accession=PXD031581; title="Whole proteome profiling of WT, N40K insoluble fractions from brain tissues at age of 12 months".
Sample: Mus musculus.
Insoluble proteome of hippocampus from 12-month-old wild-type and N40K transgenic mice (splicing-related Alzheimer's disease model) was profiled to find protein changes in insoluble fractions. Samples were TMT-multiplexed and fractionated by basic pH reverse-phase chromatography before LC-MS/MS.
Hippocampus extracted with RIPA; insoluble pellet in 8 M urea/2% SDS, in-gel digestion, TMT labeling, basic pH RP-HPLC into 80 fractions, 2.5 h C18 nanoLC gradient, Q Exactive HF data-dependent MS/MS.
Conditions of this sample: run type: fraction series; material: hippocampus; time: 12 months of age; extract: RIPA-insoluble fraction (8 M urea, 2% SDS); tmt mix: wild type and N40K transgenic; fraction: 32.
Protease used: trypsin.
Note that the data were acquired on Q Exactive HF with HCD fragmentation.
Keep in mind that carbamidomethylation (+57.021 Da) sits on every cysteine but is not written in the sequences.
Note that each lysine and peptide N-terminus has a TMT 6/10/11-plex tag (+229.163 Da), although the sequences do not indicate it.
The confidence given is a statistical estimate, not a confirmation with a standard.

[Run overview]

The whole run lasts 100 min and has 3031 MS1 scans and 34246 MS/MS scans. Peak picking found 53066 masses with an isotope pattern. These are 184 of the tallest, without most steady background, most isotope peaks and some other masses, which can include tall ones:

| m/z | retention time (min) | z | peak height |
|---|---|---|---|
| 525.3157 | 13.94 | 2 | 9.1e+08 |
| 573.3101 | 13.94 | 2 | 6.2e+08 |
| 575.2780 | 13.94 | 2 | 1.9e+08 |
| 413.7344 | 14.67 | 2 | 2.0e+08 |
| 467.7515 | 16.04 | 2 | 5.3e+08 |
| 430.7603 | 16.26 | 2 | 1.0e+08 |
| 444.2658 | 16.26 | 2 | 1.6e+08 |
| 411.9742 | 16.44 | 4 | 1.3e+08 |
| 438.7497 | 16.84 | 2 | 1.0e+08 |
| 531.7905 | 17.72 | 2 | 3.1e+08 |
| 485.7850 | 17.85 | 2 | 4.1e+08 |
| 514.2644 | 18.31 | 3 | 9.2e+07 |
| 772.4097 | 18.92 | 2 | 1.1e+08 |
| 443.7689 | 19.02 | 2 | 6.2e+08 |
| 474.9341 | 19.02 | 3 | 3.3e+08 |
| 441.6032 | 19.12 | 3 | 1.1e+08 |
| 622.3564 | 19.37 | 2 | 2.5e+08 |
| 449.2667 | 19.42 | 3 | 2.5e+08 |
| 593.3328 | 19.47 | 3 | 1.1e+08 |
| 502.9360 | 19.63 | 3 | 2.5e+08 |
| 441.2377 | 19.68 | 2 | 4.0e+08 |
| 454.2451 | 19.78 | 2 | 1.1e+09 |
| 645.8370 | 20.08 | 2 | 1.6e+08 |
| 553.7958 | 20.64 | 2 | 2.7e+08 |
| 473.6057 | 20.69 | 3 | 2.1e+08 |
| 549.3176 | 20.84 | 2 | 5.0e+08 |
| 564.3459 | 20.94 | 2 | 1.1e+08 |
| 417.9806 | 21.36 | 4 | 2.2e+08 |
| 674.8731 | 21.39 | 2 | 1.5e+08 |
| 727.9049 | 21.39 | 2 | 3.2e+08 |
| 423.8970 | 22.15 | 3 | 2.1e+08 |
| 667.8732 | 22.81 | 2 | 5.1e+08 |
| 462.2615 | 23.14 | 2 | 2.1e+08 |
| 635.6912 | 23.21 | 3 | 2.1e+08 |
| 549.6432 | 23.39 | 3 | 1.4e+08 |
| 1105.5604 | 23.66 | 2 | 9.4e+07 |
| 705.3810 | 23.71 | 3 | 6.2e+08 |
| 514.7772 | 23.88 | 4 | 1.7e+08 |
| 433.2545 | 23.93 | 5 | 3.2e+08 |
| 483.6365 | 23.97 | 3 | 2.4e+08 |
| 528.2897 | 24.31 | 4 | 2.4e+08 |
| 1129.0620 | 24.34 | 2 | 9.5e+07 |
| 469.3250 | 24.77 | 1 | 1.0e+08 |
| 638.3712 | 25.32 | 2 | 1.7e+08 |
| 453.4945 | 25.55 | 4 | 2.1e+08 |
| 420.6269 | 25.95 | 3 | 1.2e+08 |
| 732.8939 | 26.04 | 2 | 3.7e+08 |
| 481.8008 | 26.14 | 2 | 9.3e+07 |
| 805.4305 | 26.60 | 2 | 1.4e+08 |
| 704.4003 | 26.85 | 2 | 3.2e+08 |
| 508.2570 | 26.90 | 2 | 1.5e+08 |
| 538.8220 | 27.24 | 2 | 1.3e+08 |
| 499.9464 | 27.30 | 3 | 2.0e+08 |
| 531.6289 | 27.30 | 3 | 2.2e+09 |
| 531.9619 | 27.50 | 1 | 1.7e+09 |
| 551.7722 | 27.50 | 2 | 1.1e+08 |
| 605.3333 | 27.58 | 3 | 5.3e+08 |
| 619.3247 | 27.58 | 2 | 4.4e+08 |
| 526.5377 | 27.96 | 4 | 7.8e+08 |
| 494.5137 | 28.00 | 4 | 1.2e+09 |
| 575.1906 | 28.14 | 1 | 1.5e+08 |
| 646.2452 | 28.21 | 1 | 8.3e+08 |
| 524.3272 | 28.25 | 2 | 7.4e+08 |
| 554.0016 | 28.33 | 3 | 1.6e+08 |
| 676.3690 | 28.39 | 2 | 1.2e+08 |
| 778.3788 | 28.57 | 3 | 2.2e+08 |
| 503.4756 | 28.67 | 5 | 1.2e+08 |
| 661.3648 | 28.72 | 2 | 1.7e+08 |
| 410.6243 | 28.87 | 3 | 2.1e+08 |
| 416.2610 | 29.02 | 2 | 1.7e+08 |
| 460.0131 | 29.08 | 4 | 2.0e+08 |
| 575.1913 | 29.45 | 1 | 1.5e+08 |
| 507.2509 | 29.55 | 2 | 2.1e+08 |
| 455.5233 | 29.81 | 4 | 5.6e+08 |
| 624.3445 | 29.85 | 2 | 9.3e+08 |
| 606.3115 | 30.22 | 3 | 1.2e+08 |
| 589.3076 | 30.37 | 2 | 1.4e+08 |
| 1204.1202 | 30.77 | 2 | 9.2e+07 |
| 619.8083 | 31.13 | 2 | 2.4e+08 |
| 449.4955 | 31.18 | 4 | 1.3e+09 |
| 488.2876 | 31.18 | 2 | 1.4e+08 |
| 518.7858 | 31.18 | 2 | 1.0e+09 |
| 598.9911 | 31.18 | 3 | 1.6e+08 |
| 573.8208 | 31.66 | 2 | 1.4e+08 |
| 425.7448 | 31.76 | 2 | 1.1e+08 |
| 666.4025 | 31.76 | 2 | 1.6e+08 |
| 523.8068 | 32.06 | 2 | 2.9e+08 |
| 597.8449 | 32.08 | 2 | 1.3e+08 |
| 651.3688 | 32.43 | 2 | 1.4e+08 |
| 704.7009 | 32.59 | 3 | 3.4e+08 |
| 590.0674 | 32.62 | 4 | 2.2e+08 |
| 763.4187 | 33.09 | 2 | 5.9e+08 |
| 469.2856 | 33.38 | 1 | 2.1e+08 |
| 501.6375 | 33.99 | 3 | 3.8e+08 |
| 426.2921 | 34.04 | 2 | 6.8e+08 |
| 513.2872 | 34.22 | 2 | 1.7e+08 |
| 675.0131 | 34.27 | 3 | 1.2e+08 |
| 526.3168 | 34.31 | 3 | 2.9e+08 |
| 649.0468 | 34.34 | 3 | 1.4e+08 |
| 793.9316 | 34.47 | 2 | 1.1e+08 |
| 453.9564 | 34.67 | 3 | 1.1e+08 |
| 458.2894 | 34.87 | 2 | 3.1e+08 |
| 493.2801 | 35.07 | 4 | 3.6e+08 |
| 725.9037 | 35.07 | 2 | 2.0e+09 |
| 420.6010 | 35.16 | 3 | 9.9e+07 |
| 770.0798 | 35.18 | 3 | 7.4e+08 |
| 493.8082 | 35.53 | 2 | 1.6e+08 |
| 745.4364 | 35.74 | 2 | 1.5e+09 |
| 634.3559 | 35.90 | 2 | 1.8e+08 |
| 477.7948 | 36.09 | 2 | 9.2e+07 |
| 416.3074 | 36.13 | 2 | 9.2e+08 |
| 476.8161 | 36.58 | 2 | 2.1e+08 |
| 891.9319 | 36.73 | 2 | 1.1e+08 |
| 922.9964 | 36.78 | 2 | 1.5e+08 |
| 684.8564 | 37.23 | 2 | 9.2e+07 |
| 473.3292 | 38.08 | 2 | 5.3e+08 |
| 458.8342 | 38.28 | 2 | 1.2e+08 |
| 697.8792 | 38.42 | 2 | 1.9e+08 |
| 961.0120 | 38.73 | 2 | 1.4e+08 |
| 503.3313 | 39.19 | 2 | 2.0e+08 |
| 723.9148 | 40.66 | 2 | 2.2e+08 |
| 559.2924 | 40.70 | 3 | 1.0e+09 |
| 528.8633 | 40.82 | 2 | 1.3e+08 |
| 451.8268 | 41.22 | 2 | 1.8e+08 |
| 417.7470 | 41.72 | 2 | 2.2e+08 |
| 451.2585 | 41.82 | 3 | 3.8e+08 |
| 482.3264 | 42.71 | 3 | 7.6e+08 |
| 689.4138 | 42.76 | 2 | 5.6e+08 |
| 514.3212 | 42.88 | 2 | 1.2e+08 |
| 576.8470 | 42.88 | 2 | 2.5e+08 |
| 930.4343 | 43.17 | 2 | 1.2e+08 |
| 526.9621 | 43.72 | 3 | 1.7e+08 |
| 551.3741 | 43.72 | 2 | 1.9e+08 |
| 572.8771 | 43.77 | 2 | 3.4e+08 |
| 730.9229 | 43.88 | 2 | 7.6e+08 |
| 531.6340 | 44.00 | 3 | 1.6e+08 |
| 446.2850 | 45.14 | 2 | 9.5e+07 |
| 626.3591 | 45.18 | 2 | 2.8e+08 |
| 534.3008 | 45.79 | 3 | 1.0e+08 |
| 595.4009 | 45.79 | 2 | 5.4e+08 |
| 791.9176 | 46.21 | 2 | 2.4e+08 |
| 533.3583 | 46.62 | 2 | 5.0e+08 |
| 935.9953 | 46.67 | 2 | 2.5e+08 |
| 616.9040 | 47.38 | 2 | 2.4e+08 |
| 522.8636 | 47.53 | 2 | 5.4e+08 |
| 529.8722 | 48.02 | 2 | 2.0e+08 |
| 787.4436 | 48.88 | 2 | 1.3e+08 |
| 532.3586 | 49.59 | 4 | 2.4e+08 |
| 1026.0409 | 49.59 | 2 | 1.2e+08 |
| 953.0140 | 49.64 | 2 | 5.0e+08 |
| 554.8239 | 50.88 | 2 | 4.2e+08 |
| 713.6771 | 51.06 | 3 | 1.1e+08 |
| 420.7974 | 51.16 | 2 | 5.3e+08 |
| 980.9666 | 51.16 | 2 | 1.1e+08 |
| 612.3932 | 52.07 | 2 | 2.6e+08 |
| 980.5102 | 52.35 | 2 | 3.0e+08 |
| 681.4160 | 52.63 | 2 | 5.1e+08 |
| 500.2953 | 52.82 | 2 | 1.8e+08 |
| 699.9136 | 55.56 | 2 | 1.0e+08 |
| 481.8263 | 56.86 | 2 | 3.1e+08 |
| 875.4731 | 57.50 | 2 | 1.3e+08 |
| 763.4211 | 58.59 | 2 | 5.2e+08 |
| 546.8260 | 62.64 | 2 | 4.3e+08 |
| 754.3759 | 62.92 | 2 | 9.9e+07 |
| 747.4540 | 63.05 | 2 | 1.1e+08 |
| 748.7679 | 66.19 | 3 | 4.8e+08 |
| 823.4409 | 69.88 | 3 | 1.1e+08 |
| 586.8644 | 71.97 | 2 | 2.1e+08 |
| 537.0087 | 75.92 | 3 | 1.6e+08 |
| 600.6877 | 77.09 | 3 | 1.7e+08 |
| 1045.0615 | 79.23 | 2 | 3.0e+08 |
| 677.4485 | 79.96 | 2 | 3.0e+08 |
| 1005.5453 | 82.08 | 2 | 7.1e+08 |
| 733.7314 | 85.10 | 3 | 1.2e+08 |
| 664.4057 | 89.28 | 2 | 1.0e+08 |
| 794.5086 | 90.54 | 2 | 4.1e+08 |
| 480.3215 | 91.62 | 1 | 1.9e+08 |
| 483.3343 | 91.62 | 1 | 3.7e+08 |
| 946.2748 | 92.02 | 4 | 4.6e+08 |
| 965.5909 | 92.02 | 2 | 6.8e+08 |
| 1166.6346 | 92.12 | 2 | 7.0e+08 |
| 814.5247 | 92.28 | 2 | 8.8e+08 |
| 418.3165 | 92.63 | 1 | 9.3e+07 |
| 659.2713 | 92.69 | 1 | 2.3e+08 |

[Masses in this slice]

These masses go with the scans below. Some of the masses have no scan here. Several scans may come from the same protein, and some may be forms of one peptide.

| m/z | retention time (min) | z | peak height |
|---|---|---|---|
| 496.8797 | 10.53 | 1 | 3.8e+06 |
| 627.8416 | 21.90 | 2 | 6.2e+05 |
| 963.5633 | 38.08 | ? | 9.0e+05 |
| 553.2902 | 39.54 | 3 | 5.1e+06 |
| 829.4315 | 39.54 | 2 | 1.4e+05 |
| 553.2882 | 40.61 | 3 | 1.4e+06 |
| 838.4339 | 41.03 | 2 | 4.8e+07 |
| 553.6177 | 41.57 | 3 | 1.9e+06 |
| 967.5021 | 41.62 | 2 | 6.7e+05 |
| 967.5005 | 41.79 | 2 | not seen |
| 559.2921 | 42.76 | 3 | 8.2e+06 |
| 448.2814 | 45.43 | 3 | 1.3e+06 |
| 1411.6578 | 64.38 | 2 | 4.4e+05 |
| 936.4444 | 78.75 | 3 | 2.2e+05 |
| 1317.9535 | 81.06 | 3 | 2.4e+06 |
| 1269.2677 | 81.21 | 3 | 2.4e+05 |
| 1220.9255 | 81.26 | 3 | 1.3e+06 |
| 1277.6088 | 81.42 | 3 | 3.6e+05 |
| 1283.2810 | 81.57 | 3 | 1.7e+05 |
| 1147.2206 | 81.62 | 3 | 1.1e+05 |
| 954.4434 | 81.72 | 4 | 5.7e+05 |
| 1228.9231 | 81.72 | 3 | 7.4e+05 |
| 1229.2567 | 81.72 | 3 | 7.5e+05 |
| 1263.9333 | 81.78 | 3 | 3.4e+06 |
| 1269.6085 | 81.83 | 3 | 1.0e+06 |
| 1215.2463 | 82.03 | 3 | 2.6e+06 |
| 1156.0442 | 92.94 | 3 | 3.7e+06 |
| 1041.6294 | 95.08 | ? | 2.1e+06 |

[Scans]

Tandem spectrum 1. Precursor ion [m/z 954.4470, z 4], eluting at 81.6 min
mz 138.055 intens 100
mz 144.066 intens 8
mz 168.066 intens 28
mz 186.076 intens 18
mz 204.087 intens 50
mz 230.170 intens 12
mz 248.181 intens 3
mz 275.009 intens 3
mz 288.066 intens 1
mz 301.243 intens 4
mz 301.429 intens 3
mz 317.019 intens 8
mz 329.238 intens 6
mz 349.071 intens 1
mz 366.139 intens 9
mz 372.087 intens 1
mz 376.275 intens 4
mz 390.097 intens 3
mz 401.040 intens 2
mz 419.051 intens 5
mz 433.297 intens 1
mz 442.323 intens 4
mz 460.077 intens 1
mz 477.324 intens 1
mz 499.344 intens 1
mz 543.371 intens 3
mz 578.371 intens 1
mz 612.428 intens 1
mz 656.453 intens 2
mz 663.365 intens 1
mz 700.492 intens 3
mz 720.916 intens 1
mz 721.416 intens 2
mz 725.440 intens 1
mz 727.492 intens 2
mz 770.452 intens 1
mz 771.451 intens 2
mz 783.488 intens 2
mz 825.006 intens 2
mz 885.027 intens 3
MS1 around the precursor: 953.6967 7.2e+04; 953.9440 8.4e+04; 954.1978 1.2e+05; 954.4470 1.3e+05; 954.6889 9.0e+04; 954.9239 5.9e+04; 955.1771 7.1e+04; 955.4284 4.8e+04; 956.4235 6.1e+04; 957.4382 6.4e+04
Peak assignments: 138.055 (HexNAc fragment), 144.066 (HexNAc fragment), 168.066 (HexNAc-2H2O), 186.076 (HexNAc-H2O), 204.087 (HexNAc), 230.170 (whole tag), 301.243 (a1), 329.238 (b1), 366.139 (HexHexNAc), 376.275 (y1), 442.323 (b2), 477.324 (y2), 543.371 (b3), 578.371 (y3), 656.453 (b4), 725.440 (y4), 727.492 (b5), 783.488 (Y0^2), 885.027 (Y1^2)
Peptide call: VLTLANFTTK carrying about 2247 Da of N-glycan of unsettled composition, taking the precursor as the M+2 isotope peak [0.90]

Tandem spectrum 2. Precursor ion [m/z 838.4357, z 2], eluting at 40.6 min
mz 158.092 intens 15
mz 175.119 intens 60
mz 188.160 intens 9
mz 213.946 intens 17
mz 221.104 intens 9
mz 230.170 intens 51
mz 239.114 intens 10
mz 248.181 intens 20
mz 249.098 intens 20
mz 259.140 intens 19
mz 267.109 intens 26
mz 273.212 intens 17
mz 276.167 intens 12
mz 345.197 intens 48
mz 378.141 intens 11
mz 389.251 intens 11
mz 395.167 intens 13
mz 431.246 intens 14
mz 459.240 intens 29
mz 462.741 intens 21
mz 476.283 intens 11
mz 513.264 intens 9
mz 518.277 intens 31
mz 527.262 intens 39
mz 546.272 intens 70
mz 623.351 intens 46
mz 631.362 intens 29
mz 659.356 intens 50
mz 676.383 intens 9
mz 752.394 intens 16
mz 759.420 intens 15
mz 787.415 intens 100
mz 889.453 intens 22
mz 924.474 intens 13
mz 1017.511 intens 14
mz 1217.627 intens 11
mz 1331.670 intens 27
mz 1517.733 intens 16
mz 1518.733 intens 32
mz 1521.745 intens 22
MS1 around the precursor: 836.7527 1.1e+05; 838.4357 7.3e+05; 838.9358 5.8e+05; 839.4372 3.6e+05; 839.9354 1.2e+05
Peak assignments: 158.092 (y1-NH3), 175.119 (y1), 230.170 (whole tag), 239.114 (int(HE-CO)), 249.098 (int(HE-H2O)), 259.140 (y2-NH3), 267.109 (int(HE)), 276.167 (y2), 345.197 (b1), 389.251 (y3), 395.167 (int(QHE)), 431.246 (a2), 459.240 (b2), 462.741 (b6^2), 476.283 (y4), 518.277 (a3), 527.262 (b7^2), 546.272 (b3), 623.351 (y5), 631.362 (a4), 659.356 (b4), 752.394 (y6), 759.420 (a5), 787.415 (b5), 889.453 (y7), 924.474 (b6), 1017.511 (y8), 1217.627 (y10), 1331.670 (y11)
Peptide call: DNSIQHEFSLTR [0.99]

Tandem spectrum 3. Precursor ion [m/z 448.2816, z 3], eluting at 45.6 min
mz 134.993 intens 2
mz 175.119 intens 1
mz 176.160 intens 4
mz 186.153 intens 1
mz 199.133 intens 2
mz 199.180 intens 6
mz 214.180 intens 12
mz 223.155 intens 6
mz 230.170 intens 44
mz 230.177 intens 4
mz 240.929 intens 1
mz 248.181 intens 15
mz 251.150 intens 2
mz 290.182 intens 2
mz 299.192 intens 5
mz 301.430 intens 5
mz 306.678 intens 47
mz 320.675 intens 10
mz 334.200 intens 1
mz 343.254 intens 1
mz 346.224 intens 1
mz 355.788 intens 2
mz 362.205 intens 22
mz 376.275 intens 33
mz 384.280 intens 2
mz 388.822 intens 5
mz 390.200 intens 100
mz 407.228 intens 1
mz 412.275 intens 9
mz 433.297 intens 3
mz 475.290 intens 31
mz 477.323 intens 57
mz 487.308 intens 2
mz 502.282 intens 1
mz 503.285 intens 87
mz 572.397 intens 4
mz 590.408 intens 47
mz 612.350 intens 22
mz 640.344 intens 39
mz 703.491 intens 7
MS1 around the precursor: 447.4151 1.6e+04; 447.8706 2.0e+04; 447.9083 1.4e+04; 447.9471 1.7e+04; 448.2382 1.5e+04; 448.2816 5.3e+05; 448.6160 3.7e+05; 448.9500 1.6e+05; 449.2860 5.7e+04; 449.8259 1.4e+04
Peak assignments: 223.155 (int(LH-CO)), 230.170 (whole tag), 251.150 (int(LH)), 320.675 (b3^2), 362.205 (a1), 376.275 (y1), 390.200 (b1), 475.290 (a2), 477.323 (y2), 503.285 (b2), 572.397 (y3-H2O), 590.408 (y3), 612.350 (a3), 640.344 (b3), 703.491 (y4)
Peptide call: CLHILTK [0.99]

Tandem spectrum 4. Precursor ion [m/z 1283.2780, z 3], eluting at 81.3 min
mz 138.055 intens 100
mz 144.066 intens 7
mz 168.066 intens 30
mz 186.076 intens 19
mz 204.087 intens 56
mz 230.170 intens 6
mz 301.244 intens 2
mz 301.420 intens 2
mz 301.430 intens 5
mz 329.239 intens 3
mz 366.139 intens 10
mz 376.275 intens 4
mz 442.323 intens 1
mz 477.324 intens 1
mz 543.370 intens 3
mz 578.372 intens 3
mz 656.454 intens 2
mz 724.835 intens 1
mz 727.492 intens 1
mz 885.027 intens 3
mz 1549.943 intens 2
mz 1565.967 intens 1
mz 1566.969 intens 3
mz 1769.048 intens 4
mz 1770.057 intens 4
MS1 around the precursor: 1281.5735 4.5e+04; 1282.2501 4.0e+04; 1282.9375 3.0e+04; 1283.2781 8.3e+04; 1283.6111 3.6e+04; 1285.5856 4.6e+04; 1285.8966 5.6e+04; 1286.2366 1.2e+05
Peak assignments: 138.055 (HexNAc fragment), 144.066 (HexNAc fragment), 168.066 (HexNAc-2H2O), 186.076 (HexNAc-H2O), 204.087 (HexNAc), 230.170 (whole tag), 301.244 (a1), 329.239 (b1), 366.139 (HexHexNAc), 376.275 (y1), 442.323 (b2), 477.324 (y2), 543.370 (b3), 578.372 (y3), 656.454 (b4), 727.492 (b5), 885.027 (Y1^2), 1565.967 (Y0), 1769.048 (Y1), 1770.057 (Y1 iso1)
Peptide call: VLTLANFTTK, glycosylated (about 2280 Da of glycan, composition uncertain), taking the precursor as the M+2 isotope peak [0.90]

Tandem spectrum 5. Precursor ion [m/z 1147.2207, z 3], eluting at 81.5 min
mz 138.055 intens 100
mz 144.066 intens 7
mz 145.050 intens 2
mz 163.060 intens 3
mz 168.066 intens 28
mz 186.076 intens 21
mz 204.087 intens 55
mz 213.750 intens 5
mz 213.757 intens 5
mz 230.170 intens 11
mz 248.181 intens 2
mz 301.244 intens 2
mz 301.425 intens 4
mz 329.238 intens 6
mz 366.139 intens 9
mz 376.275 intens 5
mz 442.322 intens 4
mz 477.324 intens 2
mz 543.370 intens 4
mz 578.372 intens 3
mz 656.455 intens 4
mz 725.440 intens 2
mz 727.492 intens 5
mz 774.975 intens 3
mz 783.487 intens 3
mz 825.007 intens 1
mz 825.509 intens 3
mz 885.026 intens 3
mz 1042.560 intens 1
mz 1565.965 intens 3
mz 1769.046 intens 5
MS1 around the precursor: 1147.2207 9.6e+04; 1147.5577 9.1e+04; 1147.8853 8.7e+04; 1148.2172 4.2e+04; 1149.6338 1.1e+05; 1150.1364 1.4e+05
Peak assignments: 138.055 (HexNAc fragment), 144.066 (HexNAc fragment), 168.066 (HexNAc-2H2O), 186.076 (HexNAc-H2O), 204.087 (HexNAc), 230.170 (whole tag), 301.244 (a1), 329.238 (b1), 366.139 (HexHexNAc), 376.275 (y1), 442.322 (b2), 477.324 (y2), 543.370 (b3), 578.372 (y3), 656.455 (b4), 725.440 (y4), 727.492 (b5), 783.487 (Y0^2), 885.026 (Y1^2), 1565.965 (Y0), 1769.046 (Y1)
Peptide call: VLTLANFTTK with an N-glycan of about 1874 Da, composition not settled [0.90]

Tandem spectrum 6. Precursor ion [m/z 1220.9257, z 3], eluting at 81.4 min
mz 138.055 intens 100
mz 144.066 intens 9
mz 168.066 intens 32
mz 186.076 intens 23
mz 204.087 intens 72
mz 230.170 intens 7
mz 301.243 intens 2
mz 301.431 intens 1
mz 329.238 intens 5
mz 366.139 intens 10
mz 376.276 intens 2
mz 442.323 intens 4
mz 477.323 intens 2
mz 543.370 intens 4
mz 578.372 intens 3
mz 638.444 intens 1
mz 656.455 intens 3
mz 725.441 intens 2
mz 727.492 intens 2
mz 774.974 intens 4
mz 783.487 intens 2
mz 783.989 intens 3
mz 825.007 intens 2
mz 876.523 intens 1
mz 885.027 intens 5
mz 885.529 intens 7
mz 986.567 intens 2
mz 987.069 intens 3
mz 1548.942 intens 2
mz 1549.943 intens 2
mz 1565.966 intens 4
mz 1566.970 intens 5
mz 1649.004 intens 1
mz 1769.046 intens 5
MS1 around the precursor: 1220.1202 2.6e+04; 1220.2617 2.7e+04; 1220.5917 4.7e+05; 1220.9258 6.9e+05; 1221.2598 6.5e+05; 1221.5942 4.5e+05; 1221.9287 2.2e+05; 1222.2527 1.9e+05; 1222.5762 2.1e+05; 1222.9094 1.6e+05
Peak assignments: 138.055 (HexNAc fragment), 144.066 (HexNAc fragment), 168.066 (HexNAc-2H2O), 186.076 (HexNAc-H2O), 204.087 (HexNAc), 230.170 (whole tag), 301.243 (a1), 329.238 (b1), 366.139 (HexHexNAc), 376.276 (y1), 442.323 (b2), 477.323 (y2), 543.370 (b3), 578.372 (y3), 638.444 (b4-H2O), 656.455 (b4), 725.441 (y4), 727.492 (b5), 783.487 (Y0^2), 783.989 (Y0^2 iso1), 885.027 (Y1^2), 885.529 (Y1^2 iso1), 986.567 (Y2^2), 987.069 (Y2^2 iso1), 1565.966 (Y0), 1566.970 (Y0 iso1), 1769.046 (Y1)
Peptide call: VLTLANFTTK plus an N-glycan near 2093 Da; its composition is open, taking the precursor as the M+2 isotope peak [0.90]

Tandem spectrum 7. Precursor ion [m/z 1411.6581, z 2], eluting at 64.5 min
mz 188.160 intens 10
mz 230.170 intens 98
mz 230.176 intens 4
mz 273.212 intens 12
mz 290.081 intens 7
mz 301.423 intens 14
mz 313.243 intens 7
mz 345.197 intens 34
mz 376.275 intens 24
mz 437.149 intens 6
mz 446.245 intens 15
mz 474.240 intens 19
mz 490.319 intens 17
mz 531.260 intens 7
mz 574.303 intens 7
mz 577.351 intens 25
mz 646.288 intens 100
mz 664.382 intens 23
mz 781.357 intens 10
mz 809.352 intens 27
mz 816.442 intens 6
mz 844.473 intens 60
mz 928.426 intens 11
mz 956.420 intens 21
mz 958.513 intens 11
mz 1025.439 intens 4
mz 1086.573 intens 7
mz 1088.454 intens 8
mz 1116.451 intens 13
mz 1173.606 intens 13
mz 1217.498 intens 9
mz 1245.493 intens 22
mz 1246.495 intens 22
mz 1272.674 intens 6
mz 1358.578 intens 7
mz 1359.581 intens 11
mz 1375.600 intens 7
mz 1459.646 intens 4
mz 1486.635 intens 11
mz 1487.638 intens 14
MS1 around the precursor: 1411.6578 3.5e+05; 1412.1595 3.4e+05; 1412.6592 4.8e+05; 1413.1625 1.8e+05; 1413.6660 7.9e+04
Peak assignments: 230.170 (whole tag), 290.081 (int(CE)), 345.197 (b1), 376.275 (y1), 437.149 (int(FCE)), 446.245 (a2), 474.240 (b2), 490.319 (y2), 531.260 (b3), 577.351 (y3), 646.288 (b4), 664.382 (y4), 781.357 (a5), 809.352 (b5), 844.473 (y6-CH4SO), 928.426 (a6), 956.420 (b6), 958.513 (y7-CH4SO), 1086.573 (y9-CH4SO), 1088.454 (a7), 1116.451 (b7), 1173.606 (y10-CH4SO), 1217.498 (a8), 1245.493 (b8), 1246.495 (b8 iso1), 1272.674 (y11-CH4SO), 1358.578 (b9), 1359.581 (b9 iso1), 1486.635 (b10), 1487.638 (b10 iso1)
Peptide call: DEGDYFCELQVSGANPM[+15.9949]SSNK [0.99]

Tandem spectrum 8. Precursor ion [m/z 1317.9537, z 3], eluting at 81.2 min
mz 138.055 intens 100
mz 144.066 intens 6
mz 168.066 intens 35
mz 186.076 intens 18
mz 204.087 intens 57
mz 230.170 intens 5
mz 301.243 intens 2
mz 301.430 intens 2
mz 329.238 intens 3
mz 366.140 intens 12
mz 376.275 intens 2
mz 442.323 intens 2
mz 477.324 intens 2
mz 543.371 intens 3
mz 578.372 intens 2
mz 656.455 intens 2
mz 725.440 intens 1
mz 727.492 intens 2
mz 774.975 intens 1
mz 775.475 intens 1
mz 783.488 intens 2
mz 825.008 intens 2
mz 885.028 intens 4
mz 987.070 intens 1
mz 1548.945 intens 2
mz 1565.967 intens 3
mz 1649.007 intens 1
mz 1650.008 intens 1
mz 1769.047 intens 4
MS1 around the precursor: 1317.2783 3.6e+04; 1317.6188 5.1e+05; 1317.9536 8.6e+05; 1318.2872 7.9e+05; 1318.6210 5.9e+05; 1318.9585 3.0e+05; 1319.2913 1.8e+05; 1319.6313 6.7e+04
Peak assignments: 138.055 (HexNAc fragment), 144.066 (HexNAc fragment), 168.066 (HexNAc-2H2O), 186.076 (HexNAc-H2O), 204.087 (HexNAc), 230.170 (whole tag), 301.243 (a1), 329.238 (b1), 366.140 (HexHexNAc), 376.275 (y1), 442.323 (b2), 477.324 (y2), 543.371 (b3), 578.372 (y3), 656.455 (b4), 725.440 (y4), 727.492 (b5), 783.488 (Y0^2), 885.028 (Y1^2), 1565.967 (Y0), 1769.047 (Y1)
Peptide call: VLTLANFTTK, glycosylated (about 2385 Da of glycan, composition uncertain), taking the precursor as the M+1 isotope peak [0.90]

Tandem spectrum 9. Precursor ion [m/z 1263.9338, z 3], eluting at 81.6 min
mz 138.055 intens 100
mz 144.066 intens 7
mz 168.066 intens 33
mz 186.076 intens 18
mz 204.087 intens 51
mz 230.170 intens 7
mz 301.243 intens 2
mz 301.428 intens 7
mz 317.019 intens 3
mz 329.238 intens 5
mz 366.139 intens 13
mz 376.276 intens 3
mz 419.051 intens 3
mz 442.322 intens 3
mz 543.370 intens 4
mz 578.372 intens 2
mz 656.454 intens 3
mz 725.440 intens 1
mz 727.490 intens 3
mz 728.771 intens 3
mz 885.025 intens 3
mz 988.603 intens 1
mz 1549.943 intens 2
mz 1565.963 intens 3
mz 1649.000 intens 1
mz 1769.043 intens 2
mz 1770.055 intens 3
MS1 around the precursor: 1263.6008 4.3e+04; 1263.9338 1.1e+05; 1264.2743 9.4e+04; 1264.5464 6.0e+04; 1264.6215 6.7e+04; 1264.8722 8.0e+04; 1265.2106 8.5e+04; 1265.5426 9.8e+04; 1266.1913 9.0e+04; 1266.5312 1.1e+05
Peak assignments: 138.055 (HexNAc fragment), 144.066 (HexNAc fragment), 168.066 (HexNAc-2H2O), 186.076 (HexNAc-H2O), 204.087 (HexNAc), 230.170 (whole tag), 301.243 (a1), 329.238 (b1), 366.139 (HexHexNAc), 376.276 (y1), 442.322 (b2), 543.370 (b3), 578.372 (y3), 656.454 (b4), 725.440 (y4), 727.490 (b5), 885.025 (Y1^2), 988.603 (b7), 1565.963 (Y0), 1769.043 (Y1), 1770.055 (Y1 iso1)
Peptide call: VLTLANFTTK with an N-glycan of about 2223 Da, composition not settled, taking the precursor as the M+1 isotope peak [0.90]

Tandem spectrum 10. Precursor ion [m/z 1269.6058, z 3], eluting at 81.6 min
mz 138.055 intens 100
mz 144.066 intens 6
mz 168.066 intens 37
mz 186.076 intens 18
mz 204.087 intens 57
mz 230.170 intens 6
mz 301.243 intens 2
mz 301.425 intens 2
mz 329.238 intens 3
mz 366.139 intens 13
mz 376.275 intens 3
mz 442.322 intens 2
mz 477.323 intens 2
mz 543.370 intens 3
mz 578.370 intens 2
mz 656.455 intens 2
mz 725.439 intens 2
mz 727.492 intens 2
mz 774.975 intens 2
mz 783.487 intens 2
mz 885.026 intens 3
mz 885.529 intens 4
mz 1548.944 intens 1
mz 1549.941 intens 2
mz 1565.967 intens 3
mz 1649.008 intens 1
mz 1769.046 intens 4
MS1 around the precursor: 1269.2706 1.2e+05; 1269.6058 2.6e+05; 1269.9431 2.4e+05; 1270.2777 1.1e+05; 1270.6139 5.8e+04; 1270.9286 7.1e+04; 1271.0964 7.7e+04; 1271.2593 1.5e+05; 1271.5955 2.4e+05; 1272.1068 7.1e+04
Peak assignments: 138.055 (HexNAc fragment), 144.066 (HexNAc fragment), 168.066 (HexNAc-2H2O), 186.076 (HexNAc-H2O), 204.087 (HexNAc), 230.170 (whole tag), 301.243 (a1), 329.238 (b1), 366.139 (HexHexNAc), 376.275 (y1), 442.322 (b2), 477.323 (y2), 543.370 (b3), 578.370 (y3), 656.455 (b4), 725.439 (y4), 727.492 (b5), 783.487 (Y0^2), 885.026 (Y1^2), 885.529 (Y1^2 iso1), 1565.967 (Y0), 1769.046 (Y1)
Peptide call: VLTLANFTTK, glycosylated (about 2239 Da of glycan, composition uncertain), taking the precursor as the M+2 isotope peak [0.90]

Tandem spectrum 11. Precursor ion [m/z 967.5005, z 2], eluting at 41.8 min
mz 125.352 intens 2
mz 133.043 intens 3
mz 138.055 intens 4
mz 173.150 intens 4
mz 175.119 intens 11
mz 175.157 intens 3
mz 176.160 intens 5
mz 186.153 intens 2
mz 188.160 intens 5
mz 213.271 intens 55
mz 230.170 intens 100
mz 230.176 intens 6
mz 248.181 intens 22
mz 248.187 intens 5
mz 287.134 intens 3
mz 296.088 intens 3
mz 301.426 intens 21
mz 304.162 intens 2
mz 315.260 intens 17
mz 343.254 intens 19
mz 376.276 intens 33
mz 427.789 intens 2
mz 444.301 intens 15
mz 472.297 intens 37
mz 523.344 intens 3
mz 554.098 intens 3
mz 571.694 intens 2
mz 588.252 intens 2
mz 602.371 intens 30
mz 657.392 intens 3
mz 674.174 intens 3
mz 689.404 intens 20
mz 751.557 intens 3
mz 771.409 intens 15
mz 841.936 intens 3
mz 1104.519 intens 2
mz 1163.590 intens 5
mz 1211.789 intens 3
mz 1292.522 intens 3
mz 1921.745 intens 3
Peak assignments: 133.043 (imm. C(cam)), 230.170 (whole tag), 315.260 (a1), 343.254 (b1), 376.276 (y1), 444.301 (a2), 472.297 (b2), 602.371 (y3), 689.404 (y4), 771.409 (b5), 1163.590 (y9)
Peptide call: LEPSDGGSCISPEK [0.90]

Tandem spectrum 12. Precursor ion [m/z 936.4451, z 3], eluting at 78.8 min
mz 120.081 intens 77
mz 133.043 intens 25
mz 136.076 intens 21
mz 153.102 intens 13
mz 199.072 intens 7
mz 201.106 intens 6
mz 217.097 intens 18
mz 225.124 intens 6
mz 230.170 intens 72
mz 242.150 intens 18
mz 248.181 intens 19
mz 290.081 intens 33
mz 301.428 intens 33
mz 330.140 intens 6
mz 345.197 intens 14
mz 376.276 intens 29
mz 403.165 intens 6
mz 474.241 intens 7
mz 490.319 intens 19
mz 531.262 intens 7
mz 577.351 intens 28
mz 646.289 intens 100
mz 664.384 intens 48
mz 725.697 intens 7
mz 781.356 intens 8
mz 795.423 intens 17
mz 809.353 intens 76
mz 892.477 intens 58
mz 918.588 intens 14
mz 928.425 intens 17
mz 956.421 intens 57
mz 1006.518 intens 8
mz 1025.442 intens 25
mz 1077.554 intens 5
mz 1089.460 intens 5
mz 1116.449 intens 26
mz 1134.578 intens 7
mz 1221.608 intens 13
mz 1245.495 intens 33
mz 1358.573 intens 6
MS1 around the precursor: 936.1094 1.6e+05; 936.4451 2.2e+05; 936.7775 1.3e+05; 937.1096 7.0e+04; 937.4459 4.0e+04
Peak assignments: 120.081 (imm. F), 133.043 (imm. C(cam)), 136.076 (imm. Y), 230.170 (whole tag), 242.150 (int(LQ)), 290.081 (int(CE)), 330.140 (int(SGAN)), 345.197 (b1), 376.276 (y1), 403.165 (int(CEL)), 474.241 (b2), 490.319 (y2), 531.262 (b3), 577.351 (y3), 646.289 (b4), 664.384 (y4), 781.356 (a5), 795.423 (y5), 809.353 (b5), 892.477 (y6), 928.425 (a6), 956.421 (b6), 1006.518 (y7), 1077.554 (y8), 1116.449 (b7), 1134.578 (y9), 1221.608 (y10), 1245.495 (b8), 1358.573 (b9)
Peptide call: DEGDYFCELQVSGANPMSSNK picked at isotope +1 [0.99]

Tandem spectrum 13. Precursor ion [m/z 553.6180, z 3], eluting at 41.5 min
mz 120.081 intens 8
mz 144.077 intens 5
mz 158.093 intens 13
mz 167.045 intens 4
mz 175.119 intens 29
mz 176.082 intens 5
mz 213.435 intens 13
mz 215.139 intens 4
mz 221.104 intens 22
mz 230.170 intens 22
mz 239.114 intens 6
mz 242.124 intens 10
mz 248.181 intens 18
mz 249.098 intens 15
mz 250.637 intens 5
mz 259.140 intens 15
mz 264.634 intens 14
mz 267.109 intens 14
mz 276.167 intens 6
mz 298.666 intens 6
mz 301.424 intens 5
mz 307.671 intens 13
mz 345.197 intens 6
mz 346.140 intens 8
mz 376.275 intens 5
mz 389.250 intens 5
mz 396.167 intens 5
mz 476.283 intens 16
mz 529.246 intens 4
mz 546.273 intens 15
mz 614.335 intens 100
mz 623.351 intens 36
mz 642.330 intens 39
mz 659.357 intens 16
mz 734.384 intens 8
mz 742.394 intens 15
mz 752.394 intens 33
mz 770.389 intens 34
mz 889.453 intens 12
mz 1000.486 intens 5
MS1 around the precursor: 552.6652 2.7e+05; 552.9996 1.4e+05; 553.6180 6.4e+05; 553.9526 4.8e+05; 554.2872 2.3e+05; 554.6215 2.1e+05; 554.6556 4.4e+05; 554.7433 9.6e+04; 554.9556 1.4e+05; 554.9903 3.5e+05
Compared with scan 2, the neutral mass is about 17.02 Da lighter. The peaks in common include that scan's b4, y1, y2, y3, y4, y5, y6 and y7. Moved by the same mass: scan 2's b5 to 770.389, y8 to 1000.486.
Peak assignments: 120.081 (imm. F), 158.093 (y1-NH3), 175.119 (y1), 215.139 (int(LT)), 221.104 (int(Q[-17.0265]H-CO)), 230.170 (whole tag), 239.114 (int(HE-CO)), 249.098 (int(Q[-17.0265]H)), 259.140 (y2-NH3), 267.109 (int(HE)), 276.167 (y2), 345.197 (b1), 389.250 (y3), 476.283 (y4), 529.246 (b3-NH3), 546.273 (b3), 623.351 (y5), 642.330 (b4-NH3), 659.357 (b4), 734.384 (y6-H2O), 742.394 (a5), 752.394 (y6), 770.389 (b5), 889.453 (y7), 1000.486 (y8)
Peptide call: DNSIQ[-17.0265]HEFSLTR [0.65]; else DN[-17.0265]SIQHEFSLTR [0.10]; else other [0.25]
The peaks do not settle the modification site.

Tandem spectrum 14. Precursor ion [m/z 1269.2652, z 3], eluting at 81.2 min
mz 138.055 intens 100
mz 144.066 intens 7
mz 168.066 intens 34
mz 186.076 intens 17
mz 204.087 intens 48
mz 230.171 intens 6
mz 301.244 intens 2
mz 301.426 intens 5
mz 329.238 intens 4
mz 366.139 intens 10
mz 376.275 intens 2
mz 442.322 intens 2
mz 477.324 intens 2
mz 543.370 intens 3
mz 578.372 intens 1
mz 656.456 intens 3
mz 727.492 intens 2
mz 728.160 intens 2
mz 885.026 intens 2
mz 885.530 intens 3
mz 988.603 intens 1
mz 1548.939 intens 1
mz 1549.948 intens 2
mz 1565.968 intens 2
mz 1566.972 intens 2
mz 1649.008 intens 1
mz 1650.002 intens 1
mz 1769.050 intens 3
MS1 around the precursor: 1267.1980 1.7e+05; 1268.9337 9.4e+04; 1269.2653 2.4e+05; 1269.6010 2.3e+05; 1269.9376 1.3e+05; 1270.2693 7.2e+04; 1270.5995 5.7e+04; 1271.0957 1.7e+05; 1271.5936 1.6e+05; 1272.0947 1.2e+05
Peak assignments: 138.055 (HexNAc fragment), 144.066 (HexNAc fragment), 168.066 (HexNAc-2H2O), 186.076 (HexNAc-H2O), 204.087 (HexNAc), 230.171 (whole tag), 301.244 (a1), 329.238 (b1), 366.139 (HexHexNAc), 376.275 (y1), 442.322 (b2), 477.324 (y2), 543.370 (b3), 578.372 (y3), 656.456 (b4), 727.492 (b5), 885.026 (Y1^2), 885.530 (Y1^2 iso1), 988.603 (b7), 1565.968 (Y0), 1566.972 (Y0 iso1), 1769.050 (Y1)
Peptide call: VLTLANFTTK, glycosylated (about 2239 Da of glycan, composition uncertain), taking the precursor as the M+1 isotope peak [0.90]

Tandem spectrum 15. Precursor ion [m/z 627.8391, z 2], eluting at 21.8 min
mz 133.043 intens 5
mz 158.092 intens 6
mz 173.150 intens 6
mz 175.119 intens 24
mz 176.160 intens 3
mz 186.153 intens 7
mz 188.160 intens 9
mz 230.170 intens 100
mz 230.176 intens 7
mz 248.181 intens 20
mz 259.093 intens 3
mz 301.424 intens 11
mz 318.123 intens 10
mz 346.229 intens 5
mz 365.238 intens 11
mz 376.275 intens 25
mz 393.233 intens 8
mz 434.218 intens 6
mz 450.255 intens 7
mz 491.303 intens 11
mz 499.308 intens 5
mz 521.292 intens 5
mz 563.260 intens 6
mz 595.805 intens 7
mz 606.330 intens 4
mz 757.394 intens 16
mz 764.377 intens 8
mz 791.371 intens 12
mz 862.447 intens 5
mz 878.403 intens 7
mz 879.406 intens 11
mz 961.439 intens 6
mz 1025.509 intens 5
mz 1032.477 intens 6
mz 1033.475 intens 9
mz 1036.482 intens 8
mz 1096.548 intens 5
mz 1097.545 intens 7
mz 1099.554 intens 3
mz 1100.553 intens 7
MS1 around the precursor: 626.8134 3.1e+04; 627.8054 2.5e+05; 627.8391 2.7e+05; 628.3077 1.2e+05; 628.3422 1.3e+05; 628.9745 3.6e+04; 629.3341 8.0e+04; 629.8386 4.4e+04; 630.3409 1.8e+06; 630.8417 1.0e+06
Peak assignments: 230.170 (whole tag), 365.238 (a1), 376.275 (y1), 393.233 (b1), 450.255 (b2), 491.303 (y2), 521.292 (b3), 606.330 (y3), 764.377 (b5), 862.447 (y6), 879.406 (b6)
Peptide call: YGAQDDK [0.99]

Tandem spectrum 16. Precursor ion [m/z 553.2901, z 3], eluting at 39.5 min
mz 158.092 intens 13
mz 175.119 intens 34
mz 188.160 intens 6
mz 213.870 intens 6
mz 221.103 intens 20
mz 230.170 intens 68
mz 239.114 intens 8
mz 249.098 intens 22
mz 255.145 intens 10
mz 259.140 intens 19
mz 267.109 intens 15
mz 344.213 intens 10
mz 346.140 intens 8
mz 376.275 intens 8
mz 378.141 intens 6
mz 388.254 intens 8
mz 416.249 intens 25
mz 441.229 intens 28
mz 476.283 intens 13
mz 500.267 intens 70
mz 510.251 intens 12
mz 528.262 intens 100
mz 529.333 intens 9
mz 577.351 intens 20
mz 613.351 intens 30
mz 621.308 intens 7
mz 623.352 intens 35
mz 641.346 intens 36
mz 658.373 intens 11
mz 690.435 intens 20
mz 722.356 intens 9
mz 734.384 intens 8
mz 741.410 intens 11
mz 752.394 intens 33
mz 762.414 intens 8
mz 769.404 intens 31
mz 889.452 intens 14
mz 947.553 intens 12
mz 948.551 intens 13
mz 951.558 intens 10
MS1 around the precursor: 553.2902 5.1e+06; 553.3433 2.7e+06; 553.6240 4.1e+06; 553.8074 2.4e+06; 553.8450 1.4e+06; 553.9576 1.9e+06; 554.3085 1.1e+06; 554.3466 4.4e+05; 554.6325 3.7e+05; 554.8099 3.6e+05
Compared with scan 2, the neutral mass is about 18.01 Da lighter. The peaks in common include that scan's y1, y4, y5, y6 and y7. Moved by the same mass: scan 2's b2 to 441.229, b3 to 528.262, b4 to 641.346, b5 to 769.404.
Peak assignments: 158.092 (y1-NH3), 175.119 (y1), 230.170 (whole tag), 239.114 (int(HE-CO)), 249.098 (int(HE-H2O)), 259.140 (y2-NH3), 267.109 (int(HE)), 441.229 (b2), 476.283 (y4), 500.267 (a3), 510.251 (b3-H2O), 528.262 (b3), 613.351 (a4), 623.352 (y5), 641.346 (b4), 734.384 (y6-H2O), 741.410 (a5), 752.394 (y6), 769.404 (b5), 889.452 (y7)
Peptide call: D[-18.0106]NSIQHEFSLTR [0.85]; else other [0.15]

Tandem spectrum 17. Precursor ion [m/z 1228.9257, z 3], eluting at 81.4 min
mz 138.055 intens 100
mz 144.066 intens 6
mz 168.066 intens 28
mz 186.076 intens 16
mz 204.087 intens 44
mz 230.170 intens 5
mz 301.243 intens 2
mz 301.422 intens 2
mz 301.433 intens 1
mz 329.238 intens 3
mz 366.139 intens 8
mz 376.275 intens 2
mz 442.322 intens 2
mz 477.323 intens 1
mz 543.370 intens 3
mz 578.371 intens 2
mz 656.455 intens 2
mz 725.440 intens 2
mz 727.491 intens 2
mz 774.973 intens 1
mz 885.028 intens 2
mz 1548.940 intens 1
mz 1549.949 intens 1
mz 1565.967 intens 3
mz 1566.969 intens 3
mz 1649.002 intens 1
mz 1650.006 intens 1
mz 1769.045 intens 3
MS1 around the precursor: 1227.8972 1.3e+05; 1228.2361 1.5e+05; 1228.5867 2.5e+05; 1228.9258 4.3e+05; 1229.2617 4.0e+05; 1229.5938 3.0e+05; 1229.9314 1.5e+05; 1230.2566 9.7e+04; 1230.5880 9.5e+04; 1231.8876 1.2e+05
Peak assignments: 138.055 (HexNAc fragment), 144.066 (HexNAc fragment), 168.066 (HexNAc-2H2O), 186.076 (HexNAc-H2O), 204.087 (HexNAc), 230.170 (whole tag), 301.243 (a1), 329.238 (b1), 366.139 (HexHexNAc), 376.275 (y1), 442.322 (b2), 477.323 (y2), 543.370 (b3), 578.371 (y3), 656.455 (b4), 725.440 (y4), 727.491 (b5), 885.028 (Y1^2), 1565.967 (Y0), 1566.969 (Y0 iso1), 1769.045 (Y1)
Peptide call: VLTLANFTTK plus an N-glycan near 2118 Da; its composition is open, taking the precursor as the M+1 isotope peak [0.90]

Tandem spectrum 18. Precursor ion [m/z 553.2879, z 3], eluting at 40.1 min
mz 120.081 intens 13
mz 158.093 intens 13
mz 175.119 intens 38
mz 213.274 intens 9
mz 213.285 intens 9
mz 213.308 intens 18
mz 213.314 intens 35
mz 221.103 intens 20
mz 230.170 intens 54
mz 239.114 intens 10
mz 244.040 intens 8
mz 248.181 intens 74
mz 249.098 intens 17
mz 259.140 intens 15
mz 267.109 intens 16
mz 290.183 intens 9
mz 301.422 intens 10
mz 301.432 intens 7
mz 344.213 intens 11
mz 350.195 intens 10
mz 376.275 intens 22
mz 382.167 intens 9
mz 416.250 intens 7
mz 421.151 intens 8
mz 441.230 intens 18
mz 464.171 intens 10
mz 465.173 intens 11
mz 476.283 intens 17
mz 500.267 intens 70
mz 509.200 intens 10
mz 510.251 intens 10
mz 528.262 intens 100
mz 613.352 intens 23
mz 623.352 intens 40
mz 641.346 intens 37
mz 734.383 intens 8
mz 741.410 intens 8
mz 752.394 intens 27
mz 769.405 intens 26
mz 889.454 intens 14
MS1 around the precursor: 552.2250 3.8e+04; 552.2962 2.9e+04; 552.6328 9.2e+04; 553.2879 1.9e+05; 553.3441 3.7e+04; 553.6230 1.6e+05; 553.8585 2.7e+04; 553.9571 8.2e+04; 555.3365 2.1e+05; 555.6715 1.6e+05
Same precursor as scan 16. The peaks in common include that scan's b3, b4, b5, y1, y4, y5, y6 and y7.
Peak assignments: 120.081 (imm. F), 158.093 (y1-NH3), 175.119 (y1), 230.170 (whole tag), 239.114 (int(HE-CO)), 249.098 (int(HE-H2O)), 259.140 (y2-NH3), 267.109 (int(HE)), 441.230 (b2), 476.283 (y4), 500.267 (a3), 510.251 (b3-H2O), 528.262 (b3), 613.352 (a4), 623.352 (y5), 641.346 (b4), 734.383 (y6-H2O), 741.410 (a5), 752.394 (y6), 769.405 (b5), 889.454 (y7)
Peptide call: D[-18.0106]NSIQHEFSLTR [0.85]; else other [0.15]

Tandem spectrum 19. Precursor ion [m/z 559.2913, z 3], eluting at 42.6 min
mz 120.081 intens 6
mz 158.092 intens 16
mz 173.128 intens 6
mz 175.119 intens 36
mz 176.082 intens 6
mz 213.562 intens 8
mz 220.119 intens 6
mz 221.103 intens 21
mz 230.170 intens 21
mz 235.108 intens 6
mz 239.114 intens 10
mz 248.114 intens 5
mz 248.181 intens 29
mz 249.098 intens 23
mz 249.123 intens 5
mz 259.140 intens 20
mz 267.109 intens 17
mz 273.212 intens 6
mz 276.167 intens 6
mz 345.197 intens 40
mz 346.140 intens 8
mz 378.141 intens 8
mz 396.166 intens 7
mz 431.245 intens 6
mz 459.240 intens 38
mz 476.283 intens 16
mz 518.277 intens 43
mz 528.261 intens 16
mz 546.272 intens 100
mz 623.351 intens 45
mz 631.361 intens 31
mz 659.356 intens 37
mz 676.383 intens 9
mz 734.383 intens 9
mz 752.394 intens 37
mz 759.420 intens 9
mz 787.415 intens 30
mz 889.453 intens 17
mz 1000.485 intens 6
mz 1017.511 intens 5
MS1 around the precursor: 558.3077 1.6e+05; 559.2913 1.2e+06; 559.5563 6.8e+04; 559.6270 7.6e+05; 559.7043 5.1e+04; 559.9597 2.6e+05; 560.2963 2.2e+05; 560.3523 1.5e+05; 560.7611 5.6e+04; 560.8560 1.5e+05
The same neutral mass as scan 2, at another charge, but 2 min later. Recurring here: that scan's b5, y1, y2, y4, y5, y6, y7 and y8.
Peak assignments: 120.081 (imm. F), 158.092 (y1-NH3), 175.119 (y1), 230.170 (whole tag), 235.108 (int(FS)), 239.114 (int(HE-CO)), 249.098 (int(HE-H2O)), 259.140 (y2-NH3), 267.109 (int(HE)), 276.167 (y2), 345.197 (b1), 431.245 (a2), 459.240 (b2), 476.283 (y4), 518.277 (a3), 528.261 (b3-H2O), 546.272 (b3), 623.351 (y5), 631.361 (a4), 659.356 (b4), 734.383 (y6-H2O), 752.394 (y6), 759.420 (a5), 787.415 (b5), 889.453 (y7), 1000.485 (y8-NH3), 1017.511 (y8)
Peptide call: DNSIQHEFSLTR [0.99]

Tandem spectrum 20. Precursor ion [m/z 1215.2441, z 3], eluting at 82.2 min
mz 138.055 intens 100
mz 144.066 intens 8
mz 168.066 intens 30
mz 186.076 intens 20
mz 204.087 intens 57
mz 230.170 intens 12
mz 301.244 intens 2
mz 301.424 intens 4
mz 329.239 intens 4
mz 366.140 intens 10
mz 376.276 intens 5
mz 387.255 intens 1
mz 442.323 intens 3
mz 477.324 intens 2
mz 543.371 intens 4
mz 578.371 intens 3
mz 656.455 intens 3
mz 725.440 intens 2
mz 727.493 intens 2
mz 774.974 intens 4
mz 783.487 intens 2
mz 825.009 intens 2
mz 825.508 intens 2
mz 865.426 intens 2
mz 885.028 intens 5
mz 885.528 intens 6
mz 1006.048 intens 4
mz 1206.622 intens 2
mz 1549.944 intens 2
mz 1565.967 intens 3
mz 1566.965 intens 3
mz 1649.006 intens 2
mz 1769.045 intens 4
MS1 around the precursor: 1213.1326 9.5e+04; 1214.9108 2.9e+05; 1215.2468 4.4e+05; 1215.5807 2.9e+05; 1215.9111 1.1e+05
Peak assignments: 138.055 (HexNAc fragment), 144.066 (HexNAc fragment), 168.066 (HexNAc-2H2O), 186.076 (HexNAc-H2O), 204.087 (HexNAc), 230.170 (whole tag), 301.244 (a1), 329.239 (b1), 366.140 (HexHexNAc), 376.276 (y1), 442.323 (b2), 477.324 (y2), 543.371 (b3), 578.371 (y3), 656.455 (b4), 725.440 (y4), 727.493 (b5), 783.487 (Y0^2), 885.028 (Y1^2), 885.528 (Y1^2 iso1), 1565.967 (Y0), 1566.965 (Y0 iso1), 1769.045 (Y1)
Peptide call: VLTLANFTTK, glycosylated (about 2077 Da of glycan, composition uncertain), taking the precursor as the M+1 isotope peak [0.90]

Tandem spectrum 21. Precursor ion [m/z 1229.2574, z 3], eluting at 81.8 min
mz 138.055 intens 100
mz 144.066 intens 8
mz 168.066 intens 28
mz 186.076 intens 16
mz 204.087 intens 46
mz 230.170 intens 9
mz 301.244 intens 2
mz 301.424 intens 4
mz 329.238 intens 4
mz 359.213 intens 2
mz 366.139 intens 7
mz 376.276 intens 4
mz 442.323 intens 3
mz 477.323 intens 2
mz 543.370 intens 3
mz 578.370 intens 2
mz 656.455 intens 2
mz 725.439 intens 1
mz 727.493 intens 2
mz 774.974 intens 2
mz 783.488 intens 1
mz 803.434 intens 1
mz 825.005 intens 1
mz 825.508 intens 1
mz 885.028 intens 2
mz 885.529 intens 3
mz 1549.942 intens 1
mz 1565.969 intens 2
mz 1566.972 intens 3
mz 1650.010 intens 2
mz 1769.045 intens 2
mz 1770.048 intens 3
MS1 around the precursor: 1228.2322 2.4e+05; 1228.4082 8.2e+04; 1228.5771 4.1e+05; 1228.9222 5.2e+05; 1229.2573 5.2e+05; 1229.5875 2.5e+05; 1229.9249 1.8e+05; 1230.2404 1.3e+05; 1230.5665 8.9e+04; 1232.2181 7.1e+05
Peak assignments: 138.055 (HexNAc fragment), 144.066 (HexNAc fragment), 168.066 (HexNAc-2H2O), 186.076 (HexNAc-H2O), 204.087 (HexNAc), 230.170 (whole tag), 301.244 (a1), 329.238 (b1), 366.139 (HexHexNAc), 376.276 (y1), 442.323 (b2), 477.323 (y2), 543.370 (b3), 578.370 (y3), 656.455 (b4), 725.439 (y4), 727.493 (b5), 783.488 (Y0^2), 885.028 (Y1^2), 885.529 (Y1^2 iso1), 1565.969 (Y0), 1566.972 (Y0 iso1), 1769.045 (Y1), 1770.048 (Y1 iso1)
Peptide call: VLTLANFTTK, glycosylated (about 2118 Da of glycan, composition uncertain), taking the precursor as the M+2 isotope peak [0.90]

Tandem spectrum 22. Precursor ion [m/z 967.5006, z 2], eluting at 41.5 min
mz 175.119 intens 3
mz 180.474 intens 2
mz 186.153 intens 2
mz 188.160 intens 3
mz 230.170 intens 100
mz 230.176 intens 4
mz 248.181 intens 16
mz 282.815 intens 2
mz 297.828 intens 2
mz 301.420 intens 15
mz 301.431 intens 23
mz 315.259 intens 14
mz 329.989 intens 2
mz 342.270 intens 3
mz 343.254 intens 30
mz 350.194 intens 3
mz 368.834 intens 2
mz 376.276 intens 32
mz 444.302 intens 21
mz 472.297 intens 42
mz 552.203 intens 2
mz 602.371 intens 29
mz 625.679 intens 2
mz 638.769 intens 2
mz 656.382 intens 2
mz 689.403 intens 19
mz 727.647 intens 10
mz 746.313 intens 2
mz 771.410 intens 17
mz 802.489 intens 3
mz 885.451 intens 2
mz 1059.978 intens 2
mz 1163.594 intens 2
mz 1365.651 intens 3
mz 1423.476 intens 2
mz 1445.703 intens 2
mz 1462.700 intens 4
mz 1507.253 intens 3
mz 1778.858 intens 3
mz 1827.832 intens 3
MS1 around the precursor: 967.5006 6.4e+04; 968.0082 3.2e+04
The same precursor as scan 11 and at about the same time. Shared peaks include scan 11's b1, b2, b5, y1, y3, y4 and y9.
Peak assignments: 230.170 (whole tag), 315.259 (a1), 343.254 (b1), 376.276 (y1), 444.302 (a2), 472.297 (b2), 602.371 (y3), 656.382 (b4), 689.403 (y4), 771.410 (b5), 802.489 (y5), 885.451 (b7), 1163.594 (y9), 1365.651 (y11), 1462.700 (y12)
Peptide call: LEPSDGGSCISPEK [0.99]

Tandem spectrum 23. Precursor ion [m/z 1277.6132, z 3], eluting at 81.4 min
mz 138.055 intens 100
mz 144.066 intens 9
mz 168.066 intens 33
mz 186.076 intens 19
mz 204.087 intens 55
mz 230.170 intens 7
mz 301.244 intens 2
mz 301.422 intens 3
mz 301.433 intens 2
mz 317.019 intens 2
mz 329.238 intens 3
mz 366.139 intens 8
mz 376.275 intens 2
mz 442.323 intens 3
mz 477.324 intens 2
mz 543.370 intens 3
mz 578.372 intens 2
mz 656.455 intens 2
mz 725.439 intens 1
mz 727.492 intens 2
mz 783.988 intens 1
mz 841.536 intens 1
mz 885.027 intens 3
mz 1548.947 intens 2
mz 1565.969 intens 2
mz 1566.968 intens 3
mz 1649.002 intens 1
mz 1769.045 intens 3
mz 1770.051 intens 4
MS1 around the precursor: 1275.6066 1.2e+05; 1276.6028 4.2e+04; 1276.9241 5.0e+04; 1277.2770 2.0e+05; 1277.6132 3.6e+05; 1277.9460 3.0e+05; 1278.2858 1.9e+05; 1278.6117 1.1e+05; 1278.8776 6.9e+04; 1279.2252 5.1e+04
Peak assignments: 138.055 (HexNAc fragment), 144.066 (HexNAc fragment), 168.066 (HexNAc-2H2O), 186.076 (HexNAc-H2O), 204.087 (HexNAc), 230.170 (whole tag), 301.244 (a1), 329.238 (b1), 366.139 (HexHexNAc), 376.275 (y1), 442.323 (b2), 477.324 (y2), 543.370 (b3), 578.372 (y3), 656.455 (b4), 725.439 (y4), 727.492 (b5), 841.536 (b6), 885.027 (Y1^2), 1565.969 (Y0), 1566.968 (Y0 iso1), 1769.045 (Y1), 1770.051 (Y1 iso1)
Peptide call: VLTLANFTTK plus an N-glycan near 2264 Da; its composition is open, taking the precursor as the M+1 isotope peak [0.90]

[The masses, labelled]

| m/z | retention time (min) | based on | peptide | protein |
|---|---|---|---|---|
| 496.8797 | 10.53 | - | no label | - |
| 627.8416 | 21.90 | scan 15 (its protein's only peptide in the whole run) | YGAQDDK | Grik3 (rests on one peptide) |
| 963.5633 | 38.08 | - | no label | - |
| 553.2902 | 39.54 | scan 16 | D[-18.0106]NSIQHEFSLTR | Thy1 |
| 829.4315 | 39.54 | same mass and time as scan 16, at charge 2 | D[-18.0106]NSIQHEFSLTR | Thy1 |
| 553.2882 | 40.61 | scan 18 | D[-18.0106]NSIQHEFSLTR | Thy1 |
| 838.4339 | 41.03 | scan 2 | DNSIQHEFSLTR | Thy1 |
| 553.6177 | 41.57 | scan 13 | DNSIQ[-17.0265]HEFSLTR (uncertain) | Thy1, if the peptide is right |
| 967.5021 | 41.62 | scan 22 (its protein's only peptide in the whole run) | LEPSDGGSCISPEK | Tecpr2 (rests on one peptide) |
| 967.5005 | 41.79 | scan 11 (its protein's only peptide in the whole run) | LEPSDGGSCISPEK | Tecpr2 (rests on one peptide) |
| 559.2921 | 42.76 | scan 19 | DNSIQHEFSLTR | Thy1 |
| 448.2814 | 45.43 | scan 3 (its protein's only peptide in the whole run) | CLHILTK | Copg2 (rests on one peptide) |
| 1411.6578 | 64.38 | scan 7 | DEGDYFCELQVSGANPM[+15.9949]SSNK | Thy1 |
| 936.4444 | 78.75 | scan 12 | DEGDYFCELQVSGANPMSSNK picked at isotope +1 | Thy1 |
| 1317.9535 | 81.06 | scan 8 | VLTLANFTTK with an N-glycan of about 2385 Da, composition not settled, taking the precursor as the M+1 isotope peak | Thy1 |
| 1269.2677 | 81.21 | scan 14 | VLTLANFTTK plus an N-glycan near 2239 Da; its composition is open, taking the precursor as the M+1 isotope peak | Thy1 |
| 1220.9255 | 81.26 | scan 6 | VLTLANFTTK plus an N-glycan near 2093 Da; its composition is open, taking the precursor as the M+2 isotope peak | Thy1 |
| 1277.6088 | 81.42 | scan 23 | VLTLANFTTK plus an N-glycan near 2264 Da; its composition is open, taking the precursor as the M+1 isotope peak | Thy1 |
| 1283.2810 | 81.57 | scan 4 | VLTLANFTTK carrying about 2280 Da of N-glycan of unsettled composition, taking the precursor as the M+2 isotope peak | Thy1 |
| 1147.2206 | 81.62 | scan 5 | VLTLANFTTK with an N-glycan of about 1874 Da, composition not settled | Thy1 |
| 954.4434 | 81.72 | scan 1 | VLTLANFTTK with an N-glycan of about 2247 Da, composition not settled, taking the precursor as the M+2 isotope peak | Thy1 |
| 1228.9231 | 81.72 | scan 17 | VLTLANFTTK, glycosylated (about 2118 Da of glycan, composition uncertain), taking the precursor as the M+1 isotope peak | Thy1 |
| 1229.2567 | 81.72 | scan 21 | VLTLANFTTK plus an N-glycan near 2118 Da; its composition is open, taking the precursor as the M+2 isotope peak | Thy1 |
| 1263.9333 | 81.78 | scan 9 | VLTLANFTTK plus an N-glycan near 2223 Da; its composition is open, taking the precursor as the M+1 isotope peak | Thy1 |
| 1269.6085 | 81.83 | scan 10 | VLTLANFTTK with an N-glycan of about 2239 Da, composition not settled, taking the precursor as the M+2 isotope peak | Thy1 |
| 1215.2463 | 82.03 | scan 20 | VLTLANFTTK carrying about 2077 Da of N-glycan of unsettled composition, taking the precursor as the M+1 isotope peak | Thy1 |
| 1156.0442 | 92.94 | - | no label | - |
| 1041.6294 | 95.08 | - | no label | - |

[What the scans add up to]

- Scans 1, 2, 4, 5, 6, 7, 8, 9, 10, 12, 14, 16, 17, 18, 19, 20, 21 and 23: 3 peptides of Thy-1 membrane glycoprotein (Thy1, P01831). These scans cover residues 46-57 and 89-119 of its 162 residues. Scan 13 may belong here too.